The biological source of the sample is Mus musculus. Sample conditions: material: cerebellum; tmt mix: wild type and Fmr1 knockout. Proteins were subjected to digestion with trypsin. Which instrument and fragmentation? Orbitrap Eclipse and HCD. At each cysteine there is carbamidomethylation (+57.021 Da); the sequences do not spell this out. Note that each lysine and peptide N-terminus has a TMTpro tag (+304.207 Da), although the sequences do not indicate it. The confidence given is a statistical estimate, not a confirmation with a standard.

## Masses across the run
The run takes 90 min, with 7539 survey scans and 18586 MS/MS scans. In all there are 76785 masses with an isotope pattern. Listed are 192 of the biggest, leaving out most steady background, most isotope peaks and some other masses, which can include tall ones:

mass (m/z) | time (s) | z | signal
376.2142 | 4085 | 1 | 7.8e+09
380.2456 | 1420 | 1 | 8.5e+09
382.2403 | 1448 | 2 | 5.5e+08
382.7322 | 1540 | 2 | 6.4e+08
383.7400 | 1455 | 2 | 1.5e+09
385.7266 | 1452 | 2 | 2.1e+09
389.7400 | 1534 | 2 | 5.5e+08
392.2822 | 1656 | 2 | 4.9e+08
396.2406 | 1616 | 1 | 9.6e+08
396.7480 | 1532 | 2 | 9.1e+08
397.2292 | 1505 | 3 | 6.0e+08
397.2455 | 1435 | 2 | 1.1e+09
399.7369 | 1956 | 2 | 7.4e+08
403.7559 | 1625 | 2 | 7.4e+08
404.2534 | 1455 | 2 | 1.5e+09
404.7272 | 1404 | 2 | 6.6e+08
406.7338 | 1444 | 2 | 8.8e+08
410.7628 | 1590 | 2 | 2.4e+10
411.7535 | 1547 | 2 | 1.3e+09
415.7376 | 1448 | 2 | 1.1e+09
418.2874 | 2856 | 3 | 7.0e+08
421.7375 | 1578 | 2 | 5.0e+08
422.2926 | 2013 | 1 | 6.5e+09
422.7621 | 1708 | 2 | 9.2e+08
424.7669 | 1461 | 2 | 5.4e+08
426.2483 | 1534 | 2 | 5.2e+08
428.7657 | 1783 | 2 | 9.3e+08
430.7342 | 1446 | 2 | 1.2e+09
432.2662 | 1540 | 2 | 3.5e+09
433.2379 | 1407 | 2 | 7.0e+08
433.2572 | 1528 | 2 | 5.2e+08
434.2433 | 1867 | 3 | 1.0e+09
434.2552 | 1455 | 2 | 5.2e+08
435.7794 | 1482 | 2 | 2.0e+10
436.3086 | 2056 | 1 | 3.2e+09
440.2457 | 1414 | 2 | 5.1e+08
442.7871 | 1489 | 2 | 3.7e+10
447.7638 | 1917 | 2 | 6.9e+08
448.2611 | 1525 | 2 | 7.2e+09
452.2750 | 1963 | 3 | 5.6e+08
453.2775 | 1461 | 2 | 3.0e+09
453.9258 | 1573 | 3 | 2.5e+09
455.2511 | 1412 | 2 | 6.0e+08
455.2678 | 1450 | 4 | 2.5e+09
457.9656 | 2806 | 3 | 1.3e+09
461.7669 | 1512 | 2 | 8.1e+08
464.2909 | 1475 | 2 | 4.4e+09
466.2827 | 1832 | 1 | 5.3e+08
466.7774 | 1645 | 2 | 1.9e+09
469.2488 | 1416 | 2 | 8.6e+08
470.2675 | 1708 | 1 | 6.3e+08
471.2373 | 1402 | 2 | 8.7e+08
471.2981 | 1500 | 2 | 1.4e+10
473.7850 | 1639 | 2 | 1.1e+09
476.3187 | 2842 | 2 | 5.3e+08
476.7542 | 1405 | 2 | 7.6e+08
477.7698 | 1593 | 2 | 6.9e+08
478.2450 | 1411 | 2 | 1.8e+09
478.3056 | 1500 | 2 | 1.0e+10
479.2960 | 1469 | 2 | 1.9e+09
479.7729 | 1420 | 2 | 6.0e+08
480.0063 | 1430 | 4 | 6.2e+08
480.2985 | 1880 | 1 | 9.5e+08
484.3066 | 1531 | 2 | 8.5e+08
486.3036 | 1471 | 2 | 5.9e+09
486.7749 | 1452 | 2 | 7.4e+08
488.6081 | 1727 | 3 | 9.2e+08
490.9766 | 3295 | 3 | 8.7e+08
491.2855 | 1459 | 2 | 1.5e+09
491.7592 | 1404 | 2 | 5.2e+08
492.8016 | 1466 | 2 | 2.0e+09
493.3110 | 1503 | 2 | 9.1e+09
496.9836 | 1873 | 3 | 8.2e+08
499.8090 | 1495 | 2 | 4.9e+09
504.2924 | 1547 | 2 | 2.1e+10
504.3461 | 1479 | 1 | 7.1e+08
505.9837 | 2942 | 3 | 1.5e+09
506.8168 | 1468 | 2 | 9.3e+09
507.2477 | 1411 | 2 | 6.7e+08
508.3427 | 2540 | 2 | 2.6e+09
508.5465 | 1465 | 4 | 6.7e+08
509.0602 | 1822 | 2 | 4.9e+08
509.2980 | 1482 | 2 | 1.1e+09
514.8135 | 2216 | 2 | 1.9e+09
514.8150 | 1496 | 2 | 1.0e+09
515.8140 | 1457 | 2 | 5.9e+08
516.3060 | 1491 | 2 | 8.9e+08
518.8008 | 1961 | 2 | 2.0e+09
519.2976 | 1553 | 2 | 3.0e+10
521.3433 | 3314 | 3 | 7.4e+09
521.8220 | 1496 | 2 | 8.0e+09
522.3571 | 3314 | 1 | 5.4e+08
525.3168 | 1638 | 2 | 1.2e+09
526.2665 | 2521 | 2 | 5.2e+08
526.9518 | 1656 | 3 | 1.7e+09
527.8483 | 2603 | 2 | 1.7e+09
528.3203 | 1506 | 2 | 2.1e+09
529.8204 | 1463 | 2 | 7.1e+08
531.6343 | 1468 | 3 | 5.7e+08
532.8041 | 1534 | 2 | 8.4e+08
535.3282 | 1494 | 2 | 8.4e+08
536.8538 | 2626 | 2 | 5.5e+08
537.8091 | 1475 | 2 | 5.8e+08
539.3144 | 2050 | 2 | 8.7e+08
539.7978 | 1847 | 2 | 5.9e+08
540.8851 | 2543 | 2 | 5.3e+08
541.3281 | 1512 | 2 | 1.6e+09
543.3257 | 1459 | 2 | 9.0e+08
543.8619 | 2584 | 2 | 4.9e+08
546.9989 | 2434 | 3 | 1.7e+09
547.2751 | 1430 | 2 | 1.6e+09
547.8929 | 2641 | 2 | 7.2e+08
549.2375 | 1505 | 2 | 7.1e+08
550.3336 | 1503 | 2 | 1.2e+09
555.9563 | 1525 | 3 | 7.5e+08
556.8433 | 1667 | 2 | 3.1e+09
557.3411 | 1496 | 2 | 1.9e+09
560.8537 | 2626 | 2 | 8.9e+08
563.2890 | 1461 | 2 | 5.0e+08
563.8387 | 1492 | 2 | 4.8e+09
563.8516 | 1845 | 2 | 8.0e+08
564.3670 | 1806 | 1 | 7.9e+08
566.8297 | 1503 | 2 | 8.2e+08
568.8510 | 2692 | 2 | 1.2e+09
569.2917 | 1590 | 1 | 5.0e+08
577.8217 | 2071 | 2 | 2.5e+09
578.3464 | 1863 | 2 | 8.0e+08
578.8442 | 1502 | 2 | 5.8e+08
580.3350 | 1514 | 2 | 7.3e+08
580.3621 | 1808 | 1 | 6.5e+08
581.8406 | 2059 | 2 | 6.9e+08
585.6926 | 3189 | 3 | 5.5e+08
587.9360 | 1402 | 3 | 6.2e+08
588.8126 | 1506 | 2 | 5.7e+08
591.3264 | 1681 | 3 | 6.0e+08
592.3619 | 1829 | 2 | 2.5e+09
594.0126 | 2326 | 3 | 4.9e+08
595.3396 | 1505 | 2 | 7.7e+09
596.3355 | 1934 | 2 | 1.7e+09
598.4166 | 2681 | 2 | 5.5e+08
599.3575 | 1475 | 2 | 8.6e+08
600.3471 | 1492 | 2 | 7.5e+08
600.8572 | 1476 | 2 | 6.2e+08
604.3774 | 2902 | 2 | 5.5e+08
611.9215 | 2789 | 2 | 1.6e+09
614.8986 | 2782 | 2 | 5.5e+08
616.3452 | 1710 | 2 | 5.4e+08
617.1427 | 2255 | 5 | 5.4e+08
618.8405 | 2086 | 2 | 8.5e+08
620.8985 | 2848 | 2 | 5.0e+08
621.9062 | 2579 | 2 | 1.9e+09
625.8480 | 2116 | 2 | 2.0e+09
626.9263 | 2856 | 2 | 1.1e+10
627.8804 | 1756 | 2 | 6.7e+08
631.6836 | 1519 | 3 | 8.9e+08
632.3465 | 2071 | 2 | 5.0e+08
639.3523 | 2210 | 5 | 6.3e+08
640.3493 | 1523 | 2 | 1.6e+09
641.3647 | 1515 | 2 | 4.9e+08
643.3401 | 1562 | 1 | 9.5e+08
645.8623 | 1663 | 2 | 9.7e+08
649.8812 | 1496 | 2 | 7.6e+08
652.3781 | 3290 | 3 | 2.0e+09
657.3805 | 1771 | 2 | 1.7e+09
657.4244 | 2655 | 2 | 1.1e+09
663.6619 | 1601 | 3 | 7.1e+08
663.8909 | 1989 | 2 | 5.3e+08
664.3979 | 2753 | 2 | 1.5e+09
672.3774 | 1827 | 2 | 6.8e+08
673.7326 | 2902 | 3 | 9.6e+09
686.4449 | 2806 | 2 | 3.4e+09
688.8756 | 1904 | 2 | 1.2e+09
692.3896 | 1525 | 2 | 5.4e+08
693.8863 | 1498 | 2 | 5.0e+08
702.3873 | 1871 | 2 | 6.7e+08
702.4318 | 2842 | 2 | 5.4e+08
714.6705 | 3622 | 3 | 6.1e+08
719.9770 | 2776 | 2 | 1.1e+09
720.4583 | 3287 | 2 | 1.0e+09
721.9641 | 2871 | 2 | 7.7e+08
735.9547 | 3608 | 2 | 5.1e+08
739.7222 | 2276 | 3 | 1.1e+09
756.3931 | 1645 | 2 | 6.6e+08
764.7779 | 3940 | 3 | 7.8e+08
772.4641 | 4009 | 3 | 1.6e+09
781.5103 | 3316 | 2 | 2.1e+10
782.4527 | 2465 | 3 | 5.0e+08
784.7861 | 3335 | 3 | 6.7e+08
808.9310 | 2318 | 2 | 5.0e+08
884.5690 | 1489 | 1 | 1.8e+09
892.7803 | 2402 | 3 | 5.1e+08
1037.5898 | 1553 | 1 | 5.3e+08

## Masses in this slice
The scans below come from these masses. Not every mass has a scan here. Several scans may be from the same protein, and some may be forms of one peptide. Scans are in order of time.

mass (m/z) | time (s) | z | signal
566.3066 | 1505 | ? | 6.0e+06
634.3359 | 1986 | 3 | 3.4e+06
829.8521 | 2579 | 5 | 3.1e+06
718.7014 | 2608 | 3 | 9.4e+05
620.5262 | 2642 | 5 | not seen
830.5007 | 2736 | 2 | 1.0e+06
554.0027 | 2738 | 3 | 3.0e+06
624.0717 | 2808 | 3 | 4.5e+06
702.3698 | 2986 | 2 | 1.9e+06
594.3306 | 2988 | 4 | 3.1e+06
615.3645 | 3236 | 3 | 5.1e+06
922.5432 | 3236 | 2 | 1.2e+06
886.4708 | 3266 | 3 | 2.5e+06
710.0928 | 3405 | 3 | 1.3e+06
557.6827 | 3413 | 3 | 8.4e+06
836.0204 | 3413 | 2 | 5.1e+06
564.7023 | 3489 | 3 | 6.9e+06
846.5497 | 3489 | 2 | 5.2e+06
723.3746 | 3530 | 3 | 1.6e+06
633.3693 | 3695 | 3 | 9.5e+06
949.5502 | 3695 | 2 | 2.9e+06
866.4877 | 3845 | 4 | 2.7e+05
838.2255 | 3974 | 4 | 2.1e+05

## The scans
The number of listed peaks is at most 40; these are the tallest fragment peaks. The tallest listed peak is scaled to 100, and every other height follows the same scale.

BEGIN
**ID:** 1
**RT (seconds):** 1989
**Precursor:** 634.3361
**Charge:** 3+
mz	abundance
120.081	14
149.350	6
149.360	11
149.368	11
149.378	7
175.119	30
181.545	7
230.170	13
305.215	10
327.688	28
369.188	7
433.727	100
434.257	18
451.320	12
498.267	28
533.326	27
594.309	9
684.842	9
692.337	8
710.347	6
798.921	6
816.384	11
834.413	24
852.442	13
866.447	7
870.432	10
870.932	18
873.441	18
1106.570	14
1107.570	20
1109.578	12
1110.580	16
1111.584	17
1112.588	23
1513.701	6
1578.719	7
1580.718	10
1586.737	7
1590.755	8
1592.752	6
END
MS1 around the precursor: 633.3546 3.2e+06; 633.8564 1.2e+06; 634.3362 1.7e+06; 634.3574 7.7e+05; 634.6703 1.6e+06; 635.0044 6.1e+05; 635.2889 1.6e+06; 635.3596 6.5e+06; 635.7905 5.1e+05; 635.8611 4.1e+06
Annotated peaks: 451.320 [y_1 +K] | 684.842 [y_8++] | 533.326 [b_2 +LD] | 305.215 [tag ion]
Peptide candidates:
- LDMEEEERNK, 0.60
Source protein: Kinesin-like protein KIF3A (Kif3a, P28741), if the peptide is right

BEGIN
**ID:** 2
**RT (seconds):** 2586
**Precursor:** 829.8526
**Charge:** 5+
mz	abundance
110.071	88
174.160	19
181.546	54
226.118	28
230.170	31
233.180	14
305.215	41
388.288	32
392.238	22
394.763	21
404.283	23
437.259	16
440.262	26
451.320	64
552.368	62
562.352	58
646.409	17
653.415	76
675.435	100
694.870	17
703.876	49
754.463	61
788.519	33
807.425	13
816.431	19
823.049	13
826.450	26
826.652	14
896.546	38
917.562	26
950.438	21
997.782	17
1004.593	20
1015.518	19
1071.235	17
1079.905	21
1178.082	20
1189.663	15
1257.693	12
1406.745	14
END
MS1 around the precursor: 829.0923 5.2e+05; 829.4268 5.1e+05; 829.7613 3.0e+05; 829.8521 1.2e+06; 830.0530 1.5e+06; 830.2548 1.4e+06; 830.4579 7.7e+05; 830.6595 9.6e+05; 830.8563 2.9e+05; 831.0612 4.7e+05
Annotated peaks: 451.320 [y_1 +K] | 552.368 [y_2 +T] | 653.415 [y_3 +T] | 754.463 [y_4 +T] | 1406.745 [y_10] | 703.876 [y_10++] | 816.431 [y_12++ +PQ] | 404.283 [b_1 +V] | 562.352 [b_3 +SA] | 675.435 [b_4 +L] | 788.519 [b_5 +I] | 917.562 [b_6 +E] | 1004.593 [b_7 +S] | 896.546 [b_11++] | 1257.693 [b_18++] | 437.259 [y_5-H2O++] | 694.870 [y_10-H2O++] | 807.425 [y_12-H2O++] | 826.450 [precursor-NH3^5] | 226.118 [internal PQ] | 110.071 [H immonium] | 305.215 [tag ion] | 826.652 [precursor-NH3^5 13C]
Peptide candidates:
- VSALIESLNQKPQSTGDHPQPTDTTHTTTK, 0.90
Source protein: DnaJ homolog subfamily B member 12 (Dnajb12, Q9QYI4)

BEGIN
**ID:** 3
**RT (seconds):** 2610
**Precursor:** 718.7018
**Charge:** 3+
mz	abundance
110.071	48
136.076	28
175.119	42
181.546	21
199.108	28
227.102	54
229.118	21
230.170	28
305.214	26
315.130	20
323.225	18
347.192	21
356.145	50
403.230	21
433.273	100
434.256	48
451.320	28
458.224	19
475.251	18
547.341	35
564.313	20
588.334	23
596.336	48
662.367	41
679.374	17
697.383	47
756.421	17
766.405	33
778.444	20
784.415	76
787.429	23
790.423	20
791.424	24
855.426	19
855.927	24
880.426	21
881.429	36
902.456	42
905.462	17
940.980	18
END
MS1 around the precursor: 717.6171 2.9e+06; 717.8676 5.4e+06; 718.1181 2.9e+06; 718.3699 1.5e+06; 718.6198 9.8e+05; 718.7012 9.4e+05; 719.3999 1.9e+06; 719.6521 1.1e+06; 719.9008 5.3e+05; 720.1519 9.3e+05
Annotated peaks: no assignments
Peptide candidates: unknown

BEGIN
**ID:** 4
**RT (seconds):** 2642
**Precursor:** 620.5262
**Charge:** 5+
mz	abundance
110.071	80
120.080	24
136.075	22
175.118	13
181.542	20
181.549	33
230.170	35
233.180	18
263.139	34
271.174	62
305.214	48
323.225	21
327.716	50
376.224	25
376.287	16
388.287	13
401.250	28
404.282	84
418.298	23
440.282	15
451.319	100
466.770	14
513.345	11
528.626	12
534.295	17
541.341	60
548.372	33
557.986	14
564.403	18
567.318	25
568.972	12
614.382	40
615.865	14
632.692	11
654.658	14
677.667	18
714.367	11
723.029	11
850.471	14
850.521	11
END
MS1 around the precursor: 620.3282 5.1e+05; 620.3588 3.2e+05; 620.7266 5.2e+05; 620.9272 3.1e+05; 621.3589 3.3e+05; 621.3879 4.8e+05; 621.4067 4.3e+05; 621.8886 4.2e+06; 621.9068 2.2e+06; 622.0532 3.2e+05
Annotated peaks: 451.319 [y_1 +K] | 614.382 [y_2 +Y] | 376.224 [y_3++ +H] | 723.029 [y_16+++] | 404.282 [b_1 +V] | 541.341 [b_2 +H] | 271.174 [b_2++] | 327.716 [b_3++ +L] | 401.250 [b_4++ +F] | 466.770 [b_5++ +M] | 376.287 [a_1] | 513.345 [a_2] | 110.071 [H immonium] | 120.080 [F immonium] | 136.075 [Y immonium] | 305.214 [tag ion]
Peptide candidates:
- VHLFMAGGYDDRIPENVEHYK, 0.90
Source protein: Alpha-1,3/1,6-mannosyltransferase ALG2 (Alg2, Q9DBE8)

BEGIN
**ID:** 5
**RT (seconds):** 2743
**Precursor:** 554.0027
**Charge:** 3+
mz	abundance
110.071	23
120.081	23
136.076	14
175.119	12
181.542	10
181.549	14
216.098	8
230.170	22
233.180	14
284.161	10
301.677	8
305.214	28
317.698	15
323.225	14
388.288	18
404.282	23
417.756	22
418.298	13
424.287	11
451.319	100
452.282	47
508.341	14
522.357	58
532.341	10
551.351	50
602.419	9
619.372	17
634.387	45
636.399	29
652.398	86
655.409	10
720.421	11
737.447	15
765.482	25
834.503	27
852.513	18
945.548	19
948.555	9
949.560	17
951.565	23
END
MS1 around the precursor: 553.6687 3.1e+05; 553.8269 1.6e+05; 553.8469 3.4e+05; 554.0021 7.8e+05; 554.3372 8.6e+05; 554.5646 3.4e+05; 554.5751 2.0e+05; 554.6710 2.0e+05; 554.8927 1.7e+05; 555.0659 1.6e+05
Annotated peaks: 451.319 [y_1 +K] | 522.357 [y_2 +A] | 636.399 [y_3 +N] | 737.447 [y_4 +T] | 452.282 [b_1 +F] | 551.351 [b_2 +V] | 652.398 [b_3 +T] | 765.482 [b_4 +L] | 852.513 [b_5 +S] | 619.372 [y_3-NH3] | 720.421 [y_4-NH3] | 634.387 [b_3-H2O] | 834.503 [b_5-H2O] | 424.287 [a_1] | 216.098 [internal TN] | 120.081 [F immonium] | 305.214 [tag ion]
Peptide candidates:
- FVTLSATNAK, 0.99
Source protein: ATPase WRNIP1 (Wrnip1, Q91XU0)

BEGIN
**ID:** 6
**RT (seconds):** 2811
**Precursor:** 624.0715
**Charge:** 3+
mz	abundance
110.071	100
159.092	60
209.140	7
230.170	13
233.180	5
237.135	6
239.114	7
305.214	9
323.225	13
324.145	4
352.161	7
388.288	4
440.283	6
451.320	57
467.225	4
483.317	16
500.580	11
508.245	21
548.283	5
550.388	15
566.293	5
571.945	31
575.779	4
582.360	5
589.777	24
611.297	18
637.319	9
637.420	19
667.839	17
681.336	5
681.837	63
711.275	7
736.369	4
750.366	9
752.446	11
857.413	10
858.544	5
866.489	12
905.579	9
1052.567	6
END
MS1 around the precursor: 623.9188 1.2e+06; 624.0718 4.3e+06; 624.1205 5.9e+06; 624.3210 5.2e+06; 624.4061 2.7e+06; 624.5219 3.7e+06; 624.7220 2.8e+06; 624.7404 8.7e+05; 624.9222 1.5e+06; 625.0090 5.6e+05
Annotated peaks: 451.320 [y_1 +K] | 582.360 [y_2 +M] | 905.579 [y_5 +PLL] | 483.317 [b_3++ +LKD] | 305.214 [tag ion]
Peptide candidates:
- LKDPLLMK, 0.90
Source protein: Kinesin-associated protein 3 (Kifap3, P70188)

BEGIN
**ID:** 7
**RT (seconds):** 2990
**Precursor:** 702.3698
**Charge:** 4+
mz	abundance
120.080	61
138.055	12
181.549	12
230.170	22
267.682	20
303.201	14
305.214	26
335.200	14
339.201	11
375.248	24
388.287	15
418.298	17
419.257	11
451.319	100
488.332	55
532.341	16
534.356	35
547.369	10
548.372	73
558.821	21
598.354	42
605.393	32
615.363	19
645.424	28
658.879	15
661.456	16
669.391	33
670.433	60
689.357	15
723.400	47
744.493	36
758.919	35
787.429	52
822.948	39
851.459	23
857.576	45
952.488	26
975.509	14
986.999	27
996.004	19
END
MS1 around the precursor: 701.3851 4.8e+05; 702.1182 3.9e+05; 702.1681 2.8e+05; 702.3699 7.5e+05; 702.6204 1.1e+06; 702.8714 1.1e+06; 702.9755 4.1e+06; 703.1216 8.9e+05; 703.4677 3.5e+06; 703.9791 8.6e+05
Annotated peaks: no assignments
Peptide candidates: no peptide assigned

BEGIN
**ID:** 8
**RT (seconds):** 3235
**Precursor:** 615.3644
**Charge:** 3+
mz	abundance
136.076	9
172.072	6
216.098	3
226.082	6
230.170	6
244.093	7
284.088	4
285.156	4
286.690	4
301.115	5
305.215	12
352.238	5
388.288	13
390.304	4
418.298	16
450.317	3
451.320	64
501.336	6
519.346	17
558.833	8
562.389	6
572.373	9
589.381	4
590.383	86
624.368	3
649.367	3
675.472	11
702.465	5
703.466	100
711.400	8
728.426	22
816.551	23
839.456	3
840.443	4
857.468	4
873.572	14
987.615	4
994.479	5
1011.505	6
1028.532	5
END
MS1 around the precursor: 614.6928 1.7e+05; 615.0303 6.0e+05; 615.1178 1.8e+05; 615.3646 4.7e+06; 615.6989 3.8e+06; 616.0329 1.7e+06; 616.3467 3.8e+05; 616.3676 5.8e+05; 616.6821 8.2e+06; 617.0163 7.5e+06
Annotated peaks: 451.320 [y_1 +K] | 728.426 [y_3 +NY] | 857.468 [y_4 +E] | 1028.532 [y_6 +GN] | 418.298 [b_1 +L] | 519.346 [b_2 +T] | 590.383 [b_3 +A] | 703.466 [b_4 +L] | 816.551 [b_5 +L] | 873.572 [b_6 +G] | 987.615 [b_7 +N] | 711.400 [y_3-NH3] | 839.456 [y_4-H2O] | 840.443 [y_4-NH3] | 1011.505 [y_6-NH3] | 501.336 [b_2-H2O] | 572.373 [b_3-H2O] | 390.304 [a_1] | 562.389 [a_3] | 675.472 [a_4] | 172.072 [internal GN] | 216.098 [internal NE-CO] | 226.082 [internal NE-H2O] | 244.093 [internal NE] | 285.156 [internal LGN] | 301.115 [internal GNE] | 136.076 [Y immonium] | 305.215 [tag ion]
Peptide candidates:
- LTALLGNENYK, 0.99
Source protein: Kinesin-associated protein 3 (Kifap3, P70188)

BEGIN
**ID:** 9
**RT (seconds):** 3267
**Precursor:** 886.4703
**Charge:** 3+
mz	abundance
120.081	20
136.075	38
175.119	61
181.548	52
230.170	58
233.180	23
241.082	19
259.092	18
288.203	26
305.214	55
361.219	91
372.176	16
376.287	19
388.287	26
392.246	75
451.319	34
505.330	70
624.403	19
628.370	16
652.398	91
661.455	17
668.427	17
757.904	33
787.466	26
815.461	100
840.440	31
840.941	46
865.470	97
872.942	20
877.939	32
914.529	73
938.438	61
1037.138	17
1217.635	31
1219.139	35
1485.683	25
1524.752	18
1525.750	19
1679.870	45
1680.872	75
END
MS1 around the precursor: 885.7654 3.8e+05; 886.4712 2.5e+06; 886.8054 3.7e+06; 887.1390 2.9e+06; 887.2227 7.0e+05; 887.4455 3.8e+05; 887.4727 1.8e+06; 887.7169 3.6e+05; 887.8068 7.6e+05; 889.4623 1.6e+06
Annotated peaks: 175.119 [y_1 +R] | 361.219 [y_3 +VS] | 938.438 [y_8] | 392.246 [b_1 +S] | 505.330 [b_2 +I] | 652.398 [b_3 +F] | 815.461 [b_4 +Y] | 914.529 [b_5 +V] | 1679.870 [y_12-CH4SO] | 624.403 [a_3] | 787.466 [a_4] | 120.081 [F immonium] | 136.075 [Y immonium] | 305.214 [tag ion] | 1680.872 [y_12-CH4SO 13C]
Peptide candidates:
- SIFYVPEM(+15.99)KPSMFDVSR, 0.98
Source protein: Heat shock protein 75 kDa, mitochondrial (Trap1, Q9CQN1)

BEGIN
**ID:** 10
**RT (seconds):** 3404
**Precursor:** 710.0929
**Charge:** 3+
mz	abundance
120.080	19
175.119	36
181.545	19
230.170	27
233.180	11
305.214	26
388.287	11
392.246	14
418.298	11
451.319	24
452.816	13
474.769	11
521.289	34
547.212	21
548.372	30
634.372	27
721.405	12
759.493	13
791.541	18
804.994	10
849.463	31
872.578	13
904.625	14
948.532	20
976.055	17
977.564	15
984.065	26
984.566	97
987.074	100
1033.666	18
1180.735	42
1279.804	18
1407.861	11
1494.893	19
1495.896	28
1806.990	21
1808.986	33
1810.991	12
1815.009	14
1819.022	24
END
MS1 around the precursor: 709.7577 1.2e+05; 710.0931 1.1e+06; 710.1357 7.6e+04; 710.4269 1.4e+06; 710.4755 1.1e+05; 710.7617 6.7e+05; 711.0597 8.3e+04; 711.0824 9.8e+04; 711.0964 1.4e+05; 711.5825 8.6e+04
Annotated peaks: 175.119 [y_1 +R] | 791.541 [y_4 +ALK] | 904.625 [y_5 +I] | 452.816 [y_5++] | 1033.666 [y_6 +E] | 1180.735 [y_7 +F] | 1279.804 [y_8 +V] | 1407.861 [y_9 +Q] | 1494.893 [y_10 +S] | 392.246 [b_1 +S] | 521.289 [b_2 +E] | 634.372 [b_3 +I] | 721.405 [b_4 +S] | 849.463 [b_5 +Q] | 948.532 [b_6 +V] | 120.080 [F immonium] | 305.214 [tag ion] | 1495.896 [y_10 13C]
Peptide candidates:
- SEISQVFEIALKR, 0.99
Source protein: Double-stranded RNA-binding protein Staufen homolog 1 (Stau1, Q9Z108)

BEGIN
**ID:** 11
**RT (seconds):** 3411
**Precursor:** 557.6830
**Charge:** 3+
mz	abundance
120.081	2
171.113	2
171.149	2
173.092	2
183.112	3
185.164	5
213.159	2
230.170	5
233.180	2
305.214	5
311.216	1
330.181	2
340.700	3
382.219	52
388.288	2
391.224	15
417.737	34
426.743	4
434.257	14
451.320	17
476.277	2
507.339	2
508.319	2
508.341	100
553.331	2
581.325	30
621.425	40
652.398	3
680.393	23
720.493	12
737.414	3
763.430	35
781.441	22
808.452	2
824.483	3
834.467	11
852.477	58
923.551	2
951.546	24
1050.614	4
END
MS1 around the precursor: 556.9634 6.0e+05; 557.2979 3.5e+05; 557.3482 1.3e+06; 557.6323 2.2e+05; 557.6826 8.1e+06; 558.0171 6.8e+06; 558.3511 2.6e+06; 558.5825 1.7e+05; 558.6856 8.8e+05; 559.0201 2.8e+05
Annotated peaks: 451.320 [y_1 +K] | 508.341 [y_2 +G] | 621.425 [y_3 +L] | 311.216 [y_3++] | 720.493 [y_4 +V] | 434.257 [b_1 +E] | 581.325 [b_2 +F] | 680.393 [b_3 +V] | 781.441 [b_4 +T] | 852.477 [b_5 +A] | 951.546 [b_6 +V] | 1050.614 [b_7 +V] | 763.430 [b_4-H2O] | 834.467 [b_5-H2O] | 553.331 [a_2] | 652.398 [a_3] | 824.483 [a_5] | 923.551 [a_6] | 171.113 [internal AV] | 173.092 [internal TA] | 185.164 [internal VL-CO] | 213.159 [internal VL] | 120.081 [F immonium] | 305.214 [tag ion]
Peptide candidates:
- EFVTAVVLGK, 0.99
Source protein: Diacylglycerol lipase-alpha (Dagla, Q6WQJ1)

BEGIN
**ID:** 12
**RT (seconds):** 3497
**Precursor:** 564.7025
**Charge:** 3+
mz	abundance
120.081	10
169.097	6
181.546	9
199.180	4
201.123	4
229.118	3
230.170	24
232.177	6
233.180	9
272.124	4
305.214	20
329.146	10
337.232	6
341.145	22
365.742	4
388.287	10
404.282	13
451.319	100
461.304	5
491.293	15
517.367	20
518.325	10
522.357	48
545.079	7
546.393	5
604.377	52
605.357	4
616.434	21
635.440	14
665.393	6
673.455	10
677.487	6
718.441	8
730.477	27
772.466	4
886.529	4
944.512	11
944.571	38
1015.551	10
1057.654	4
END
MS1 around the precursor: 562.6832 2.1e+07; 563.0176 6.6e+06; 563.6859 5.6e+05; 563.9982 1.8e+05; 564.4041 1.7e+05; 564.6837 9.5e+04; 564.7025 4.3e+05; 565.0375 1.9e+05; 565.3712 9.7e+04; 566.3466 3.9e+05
Annotated peaks: 451.319 [y_1 +K] | 522.357 [y_2 +A] | 635.440 [y_3 +L] | 404.282 [b_1 +V] | 517.367 [b_2 +I] | 616.434 [b_3 +V] | 673.455 [b_4 +G] | 730.477 [b_5 +G] | 944.571 [b_7 +VD] | 1057.654 [b_8 +L] | 201.123 [internal DL-CO] | 229.118 [internal DL] | 272.124 [internal GVD] | 329.146 [internal GGVD] | 305.214 [tag ion]
Peptide candidates:
- VIVGGVDLLAK, 0.99
Source protein: Kinesin-like protein KIF3A (Kif3a, P28741)

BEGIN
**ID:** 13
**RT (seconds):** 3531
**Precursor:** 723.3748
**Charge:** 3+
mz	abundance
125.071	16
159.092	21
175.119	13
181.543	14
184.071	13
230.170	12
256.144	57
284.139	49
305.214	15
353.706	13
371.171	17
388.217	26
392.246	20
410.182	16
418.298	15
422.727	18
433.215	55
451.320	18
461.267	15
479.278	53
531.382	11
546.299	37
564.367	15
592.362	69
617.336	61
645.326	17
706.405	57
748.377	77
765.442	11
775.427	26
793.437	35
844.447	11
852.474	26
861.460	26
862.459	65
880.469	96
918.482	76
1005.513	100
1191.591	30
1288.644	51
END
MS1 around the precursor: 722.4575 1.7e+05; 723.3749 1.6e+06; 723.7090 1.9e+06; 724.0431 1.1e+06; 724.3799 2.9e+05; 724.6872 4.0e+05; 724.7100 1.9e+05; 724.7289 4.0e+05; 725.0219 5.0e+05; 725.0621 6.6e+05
Annotated peaks: 175.119 [y_1 +R] | 433.215 [y_4 +GNS] | 546.299 [y_5 +L] | 617.336 [y_6 +A] | 748.377 [y_7 +M] | 861.460 [y_8 +L] | 918.482 [y_9 +G] | 1005.513 [y_10 +S] | 1191.591 [y_11 +W] | 1288.644 [y_12 +P] | 392.246 [b_1 +S] | 479.278 [b_2 +S] | 592.362 [b_3 +L] | 706.405 [b_4 +N] | 793.437 [b_5 +S] | 880.469 [b_6 +S] | 461.267 [b_2-H2O] | 775.427 [b_5-H2O] | 862.459 [b_6-H2O] | 564.367 [a_3] | 765.442 [a_5] | 852.474 [a_6] | 256.144 [internal PW-CO] | 284.139 [internal PW] | 371.171 [internal SPW] | 159.092 [W immonium] | 305.214 [tag ion]
Peptide candidates:
- SSLNSSPWSGLMALGNSR, 0.99
Source protein: Dolichyl-diphosphooligosaccharide--protein glycosyltransferase subunit STT3B (Stt3b, Q3TDQ1)

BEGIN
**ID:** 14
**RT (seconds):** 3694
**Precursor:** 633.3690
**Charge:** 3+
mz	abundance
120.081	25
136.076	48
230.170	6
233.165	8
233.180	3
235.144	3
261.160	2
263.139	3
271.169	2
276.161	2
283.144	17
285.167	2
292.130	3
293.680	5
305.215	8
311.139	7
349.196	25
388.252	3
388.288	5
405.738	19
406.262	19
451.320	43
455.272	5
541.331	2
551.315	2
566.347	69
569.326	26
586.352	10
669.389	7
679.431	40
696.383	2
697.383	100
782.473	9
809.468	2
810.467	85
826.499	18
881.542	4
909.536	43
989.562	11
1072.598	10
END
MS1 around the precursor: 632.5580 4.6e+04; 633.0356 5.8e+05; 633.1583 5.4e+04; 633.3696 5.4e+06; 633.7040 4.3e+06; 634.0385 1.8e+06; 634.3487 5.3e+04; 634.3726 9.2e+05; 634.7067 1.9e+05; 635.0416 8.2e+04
Annotated peaks: 451.320 [y_1 +K] | 566.347 [y_2 +D] | 679.431 [y_3 +L] | 826.499 [y_4 +F] | 989.562 [y_5 +Y] | 406.262 [b_1 +T] | 569.326 [b_2 +Y] | 697.383 [b_3 +Q] | 810.467 [b_4 +L] | 909.536 [b_5 +V] | 1072.598 [b_6 +Y] | 809.468 [y_4-NH3] | 551.315 [b_2-H2O] | 541.331 [a_2] | 669.389 [a_3] | 782.473 [a_4] | 881.542 [a_5] | 233.165 [internal FL-CO] | 235.144 [internal VY-CO] | 261.160 [internal FL] | 263.139 [internal VY] | 283.144 [internal YF-CO] | 292.130 [internal YQ] | 311.139 [internal YF] | 120.081 [F immonium] | 136.076 [Y immonium] | 305.215 [tag ion]
Peptide candidates:
- TYQLVYFLDK, 0.99
Source protein: Aminopeptidase B (Rnpep, Q8VCT3)

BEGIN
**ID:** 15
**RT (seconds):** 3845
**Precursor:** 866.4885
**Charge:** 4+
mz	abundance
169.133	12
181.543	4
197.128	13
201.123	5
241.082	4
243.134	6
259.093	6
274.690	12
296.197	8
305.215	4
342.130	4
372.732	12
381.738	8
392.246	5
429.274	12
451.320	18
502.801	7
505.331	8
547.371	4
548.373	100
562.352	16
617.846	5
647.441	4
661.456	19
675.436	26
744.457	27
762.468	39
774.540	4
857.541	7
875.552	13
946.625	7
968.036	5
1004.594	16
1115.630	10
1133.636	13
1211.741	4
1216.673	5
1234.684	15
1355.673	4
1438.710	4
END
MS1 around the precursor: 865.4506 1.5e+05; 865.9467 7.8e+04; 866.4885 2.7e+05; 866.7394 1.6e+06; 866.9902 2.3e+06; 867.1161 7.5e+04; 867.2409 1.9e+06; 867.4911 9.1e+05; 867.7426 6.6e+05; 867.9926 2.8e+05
Annotated peaks: 451.320 [y_1 +K] | 548.373 [y_2 +P] | 274.690 [y_2++] | 661.456 [y_3 +I] | 774.540 [y_4 +L] | 392.246 [b_1 +S] | 505.331 [b_2 +L] | 562.352 [b_3 +G] | 675.436 [b_4 +L] | 647.441 [a_4] | 169.133 [internal VP-CO] | 197.128 [internal VP] | 201.123 [internal SL] | 243.134 [internal EL] | 305.215 [tag ion]
Peptide candidates:
- SLGLTGYDFFWIVPSLVSGNTELIPK isolated at M+1, 0.90
Source protein: Glutamate receptor ionotropic, NMDA 2A (Grin2a, P35436)

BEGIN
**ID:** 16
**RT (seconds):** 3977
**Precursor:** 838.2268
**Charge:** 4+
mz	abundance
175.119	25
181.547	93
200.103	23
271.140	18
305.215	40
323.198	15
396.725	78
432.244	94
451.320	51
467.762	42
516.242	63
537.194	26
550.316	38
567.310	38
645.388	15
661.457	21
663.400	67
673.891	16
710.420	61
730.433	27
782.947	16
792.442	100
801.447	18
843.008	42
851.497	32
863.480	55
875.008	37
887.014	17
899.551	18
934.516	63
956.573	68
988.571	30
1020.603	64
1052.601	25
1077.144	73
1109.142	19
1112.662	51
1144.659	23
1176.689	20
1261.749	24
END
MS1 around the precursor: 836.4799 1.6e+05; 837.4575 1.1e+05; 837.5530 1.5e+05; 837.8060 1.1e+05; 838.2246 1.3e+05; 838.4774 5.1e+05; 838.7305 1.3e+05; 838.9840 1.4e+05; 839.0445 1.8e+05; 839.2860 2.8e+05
Annotated peaks: 175.119 [y_1 +R] | 710.420 [y_6] | 1261.749 [y_11] | 782.947 [y_13++ +M(+15.99)R] | 875.008 [y_15++ +AL] | 988.571 [y_17++ +NL] | 1052.601 [y_18++ +Q] | 1109.142 [y_19++ +L] | 1144.659 [y_20++ +A] | 550.316 [b_3 +TGS] | 663.400 [b_4 +L] | 792.442 [b_5 +E] | 863.480 [b_6 +A] | 934.516 [b_7 +A] | 843.008 [y_15-CH4SO++] | 956.573 [y_17-CH4SO++] | 1020.603 [y_18-CH4SO++] | 1077.144 [y_19-CH4SO++] | 1112.662 [y_20-CH4SO++] | 645.388 [b_4-H2O] | 271.140 [internal AAQ] | 305.215 [tag ion]
Peptide candidates:
- TGSLEAAQALQNLALM(+15.99)RPELVIPPVLER, 0.99
Source protein: Proteasome activator complex subunit 4 (Psme4, Q5SSW2)

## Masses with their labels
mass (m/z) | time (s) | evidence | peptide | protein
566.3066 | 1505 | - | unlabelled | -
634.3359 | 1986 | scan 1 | LDMEEEERNK (uncertain) | Kif3a, if the peptide is right
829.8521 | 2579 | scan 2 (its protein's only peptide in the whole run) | VSALIESLNQKPQSTGDHPQPTDTTHTTTK | Dnajb12 (rests on one peptide)
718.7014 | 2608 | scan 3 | unlabelled | -
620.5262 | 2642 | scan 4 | VHLFMAGGYDDRIPENVEHYK | Alg2
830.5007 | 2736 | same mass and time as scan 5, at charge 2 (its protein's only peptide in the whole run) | FVTLSATNAK | Wrnip1 (rests on one peptide)
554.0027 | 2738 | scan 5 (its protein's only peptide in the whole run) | FVTLSATNAK | Wrnip1 (rests on one peptide)
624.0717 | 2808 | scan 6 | LKDPLLMK | Kifap3
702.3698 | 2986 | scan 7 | unlabelled | -
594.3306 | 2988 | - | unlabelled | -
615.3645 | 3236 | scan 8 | LTALLGNENYK | Kifap3
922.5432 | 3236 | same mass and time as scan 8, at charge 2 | LTALLGNENYK | Kifap3
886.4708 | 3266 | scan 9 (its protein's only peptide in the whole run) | SIFYVPEM(+15.99)KPSMFDVSR | Trap1 (rests on one peptide)
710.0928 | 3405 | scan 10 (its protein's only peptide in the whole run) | SEISQVFEIALKR | Stau1 (rests on one peptide)
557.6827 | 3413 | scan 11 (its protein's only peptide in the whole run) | EFVTAVVLGK | Dagla (rests on one peptide)
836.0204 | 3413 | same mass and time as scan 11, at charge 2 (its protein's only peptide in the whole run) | EFVTAVVLGK | Dagla (rests on one peptide)
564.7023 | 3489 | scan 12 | VIVGGVDLLAK | Kif3a
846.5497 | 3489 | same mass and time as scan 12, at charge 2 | VIVGGVDLLAK | Kif3a
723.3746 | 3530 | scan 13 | SSLNSSPWSGLMALGNSR | Stt3b
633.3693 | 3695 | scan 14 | TYQLVYFLDK | Rnpep
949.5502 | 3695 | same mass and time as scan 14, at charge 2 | TYQLVYFLDK | Rnpep
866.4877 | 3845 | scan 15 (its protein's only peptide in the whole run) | SLGLTGYDFFWIVPSLVSGNTELIPK isolated at M+1 | Grin2a (rests on one peptide)
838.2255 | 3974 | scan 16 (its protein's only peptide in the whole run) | TGSLEAAQALQNLALM(+15.99)RPELVIPPVLER | Psme4 (rests on one peptide)

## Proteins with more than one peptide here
- Scans 6 and 8: 2 peptides of Kinesin-associated protein 3 (Kifap3, P70188). These scans cover residues 390-400 and 478-485 of its 793 residues.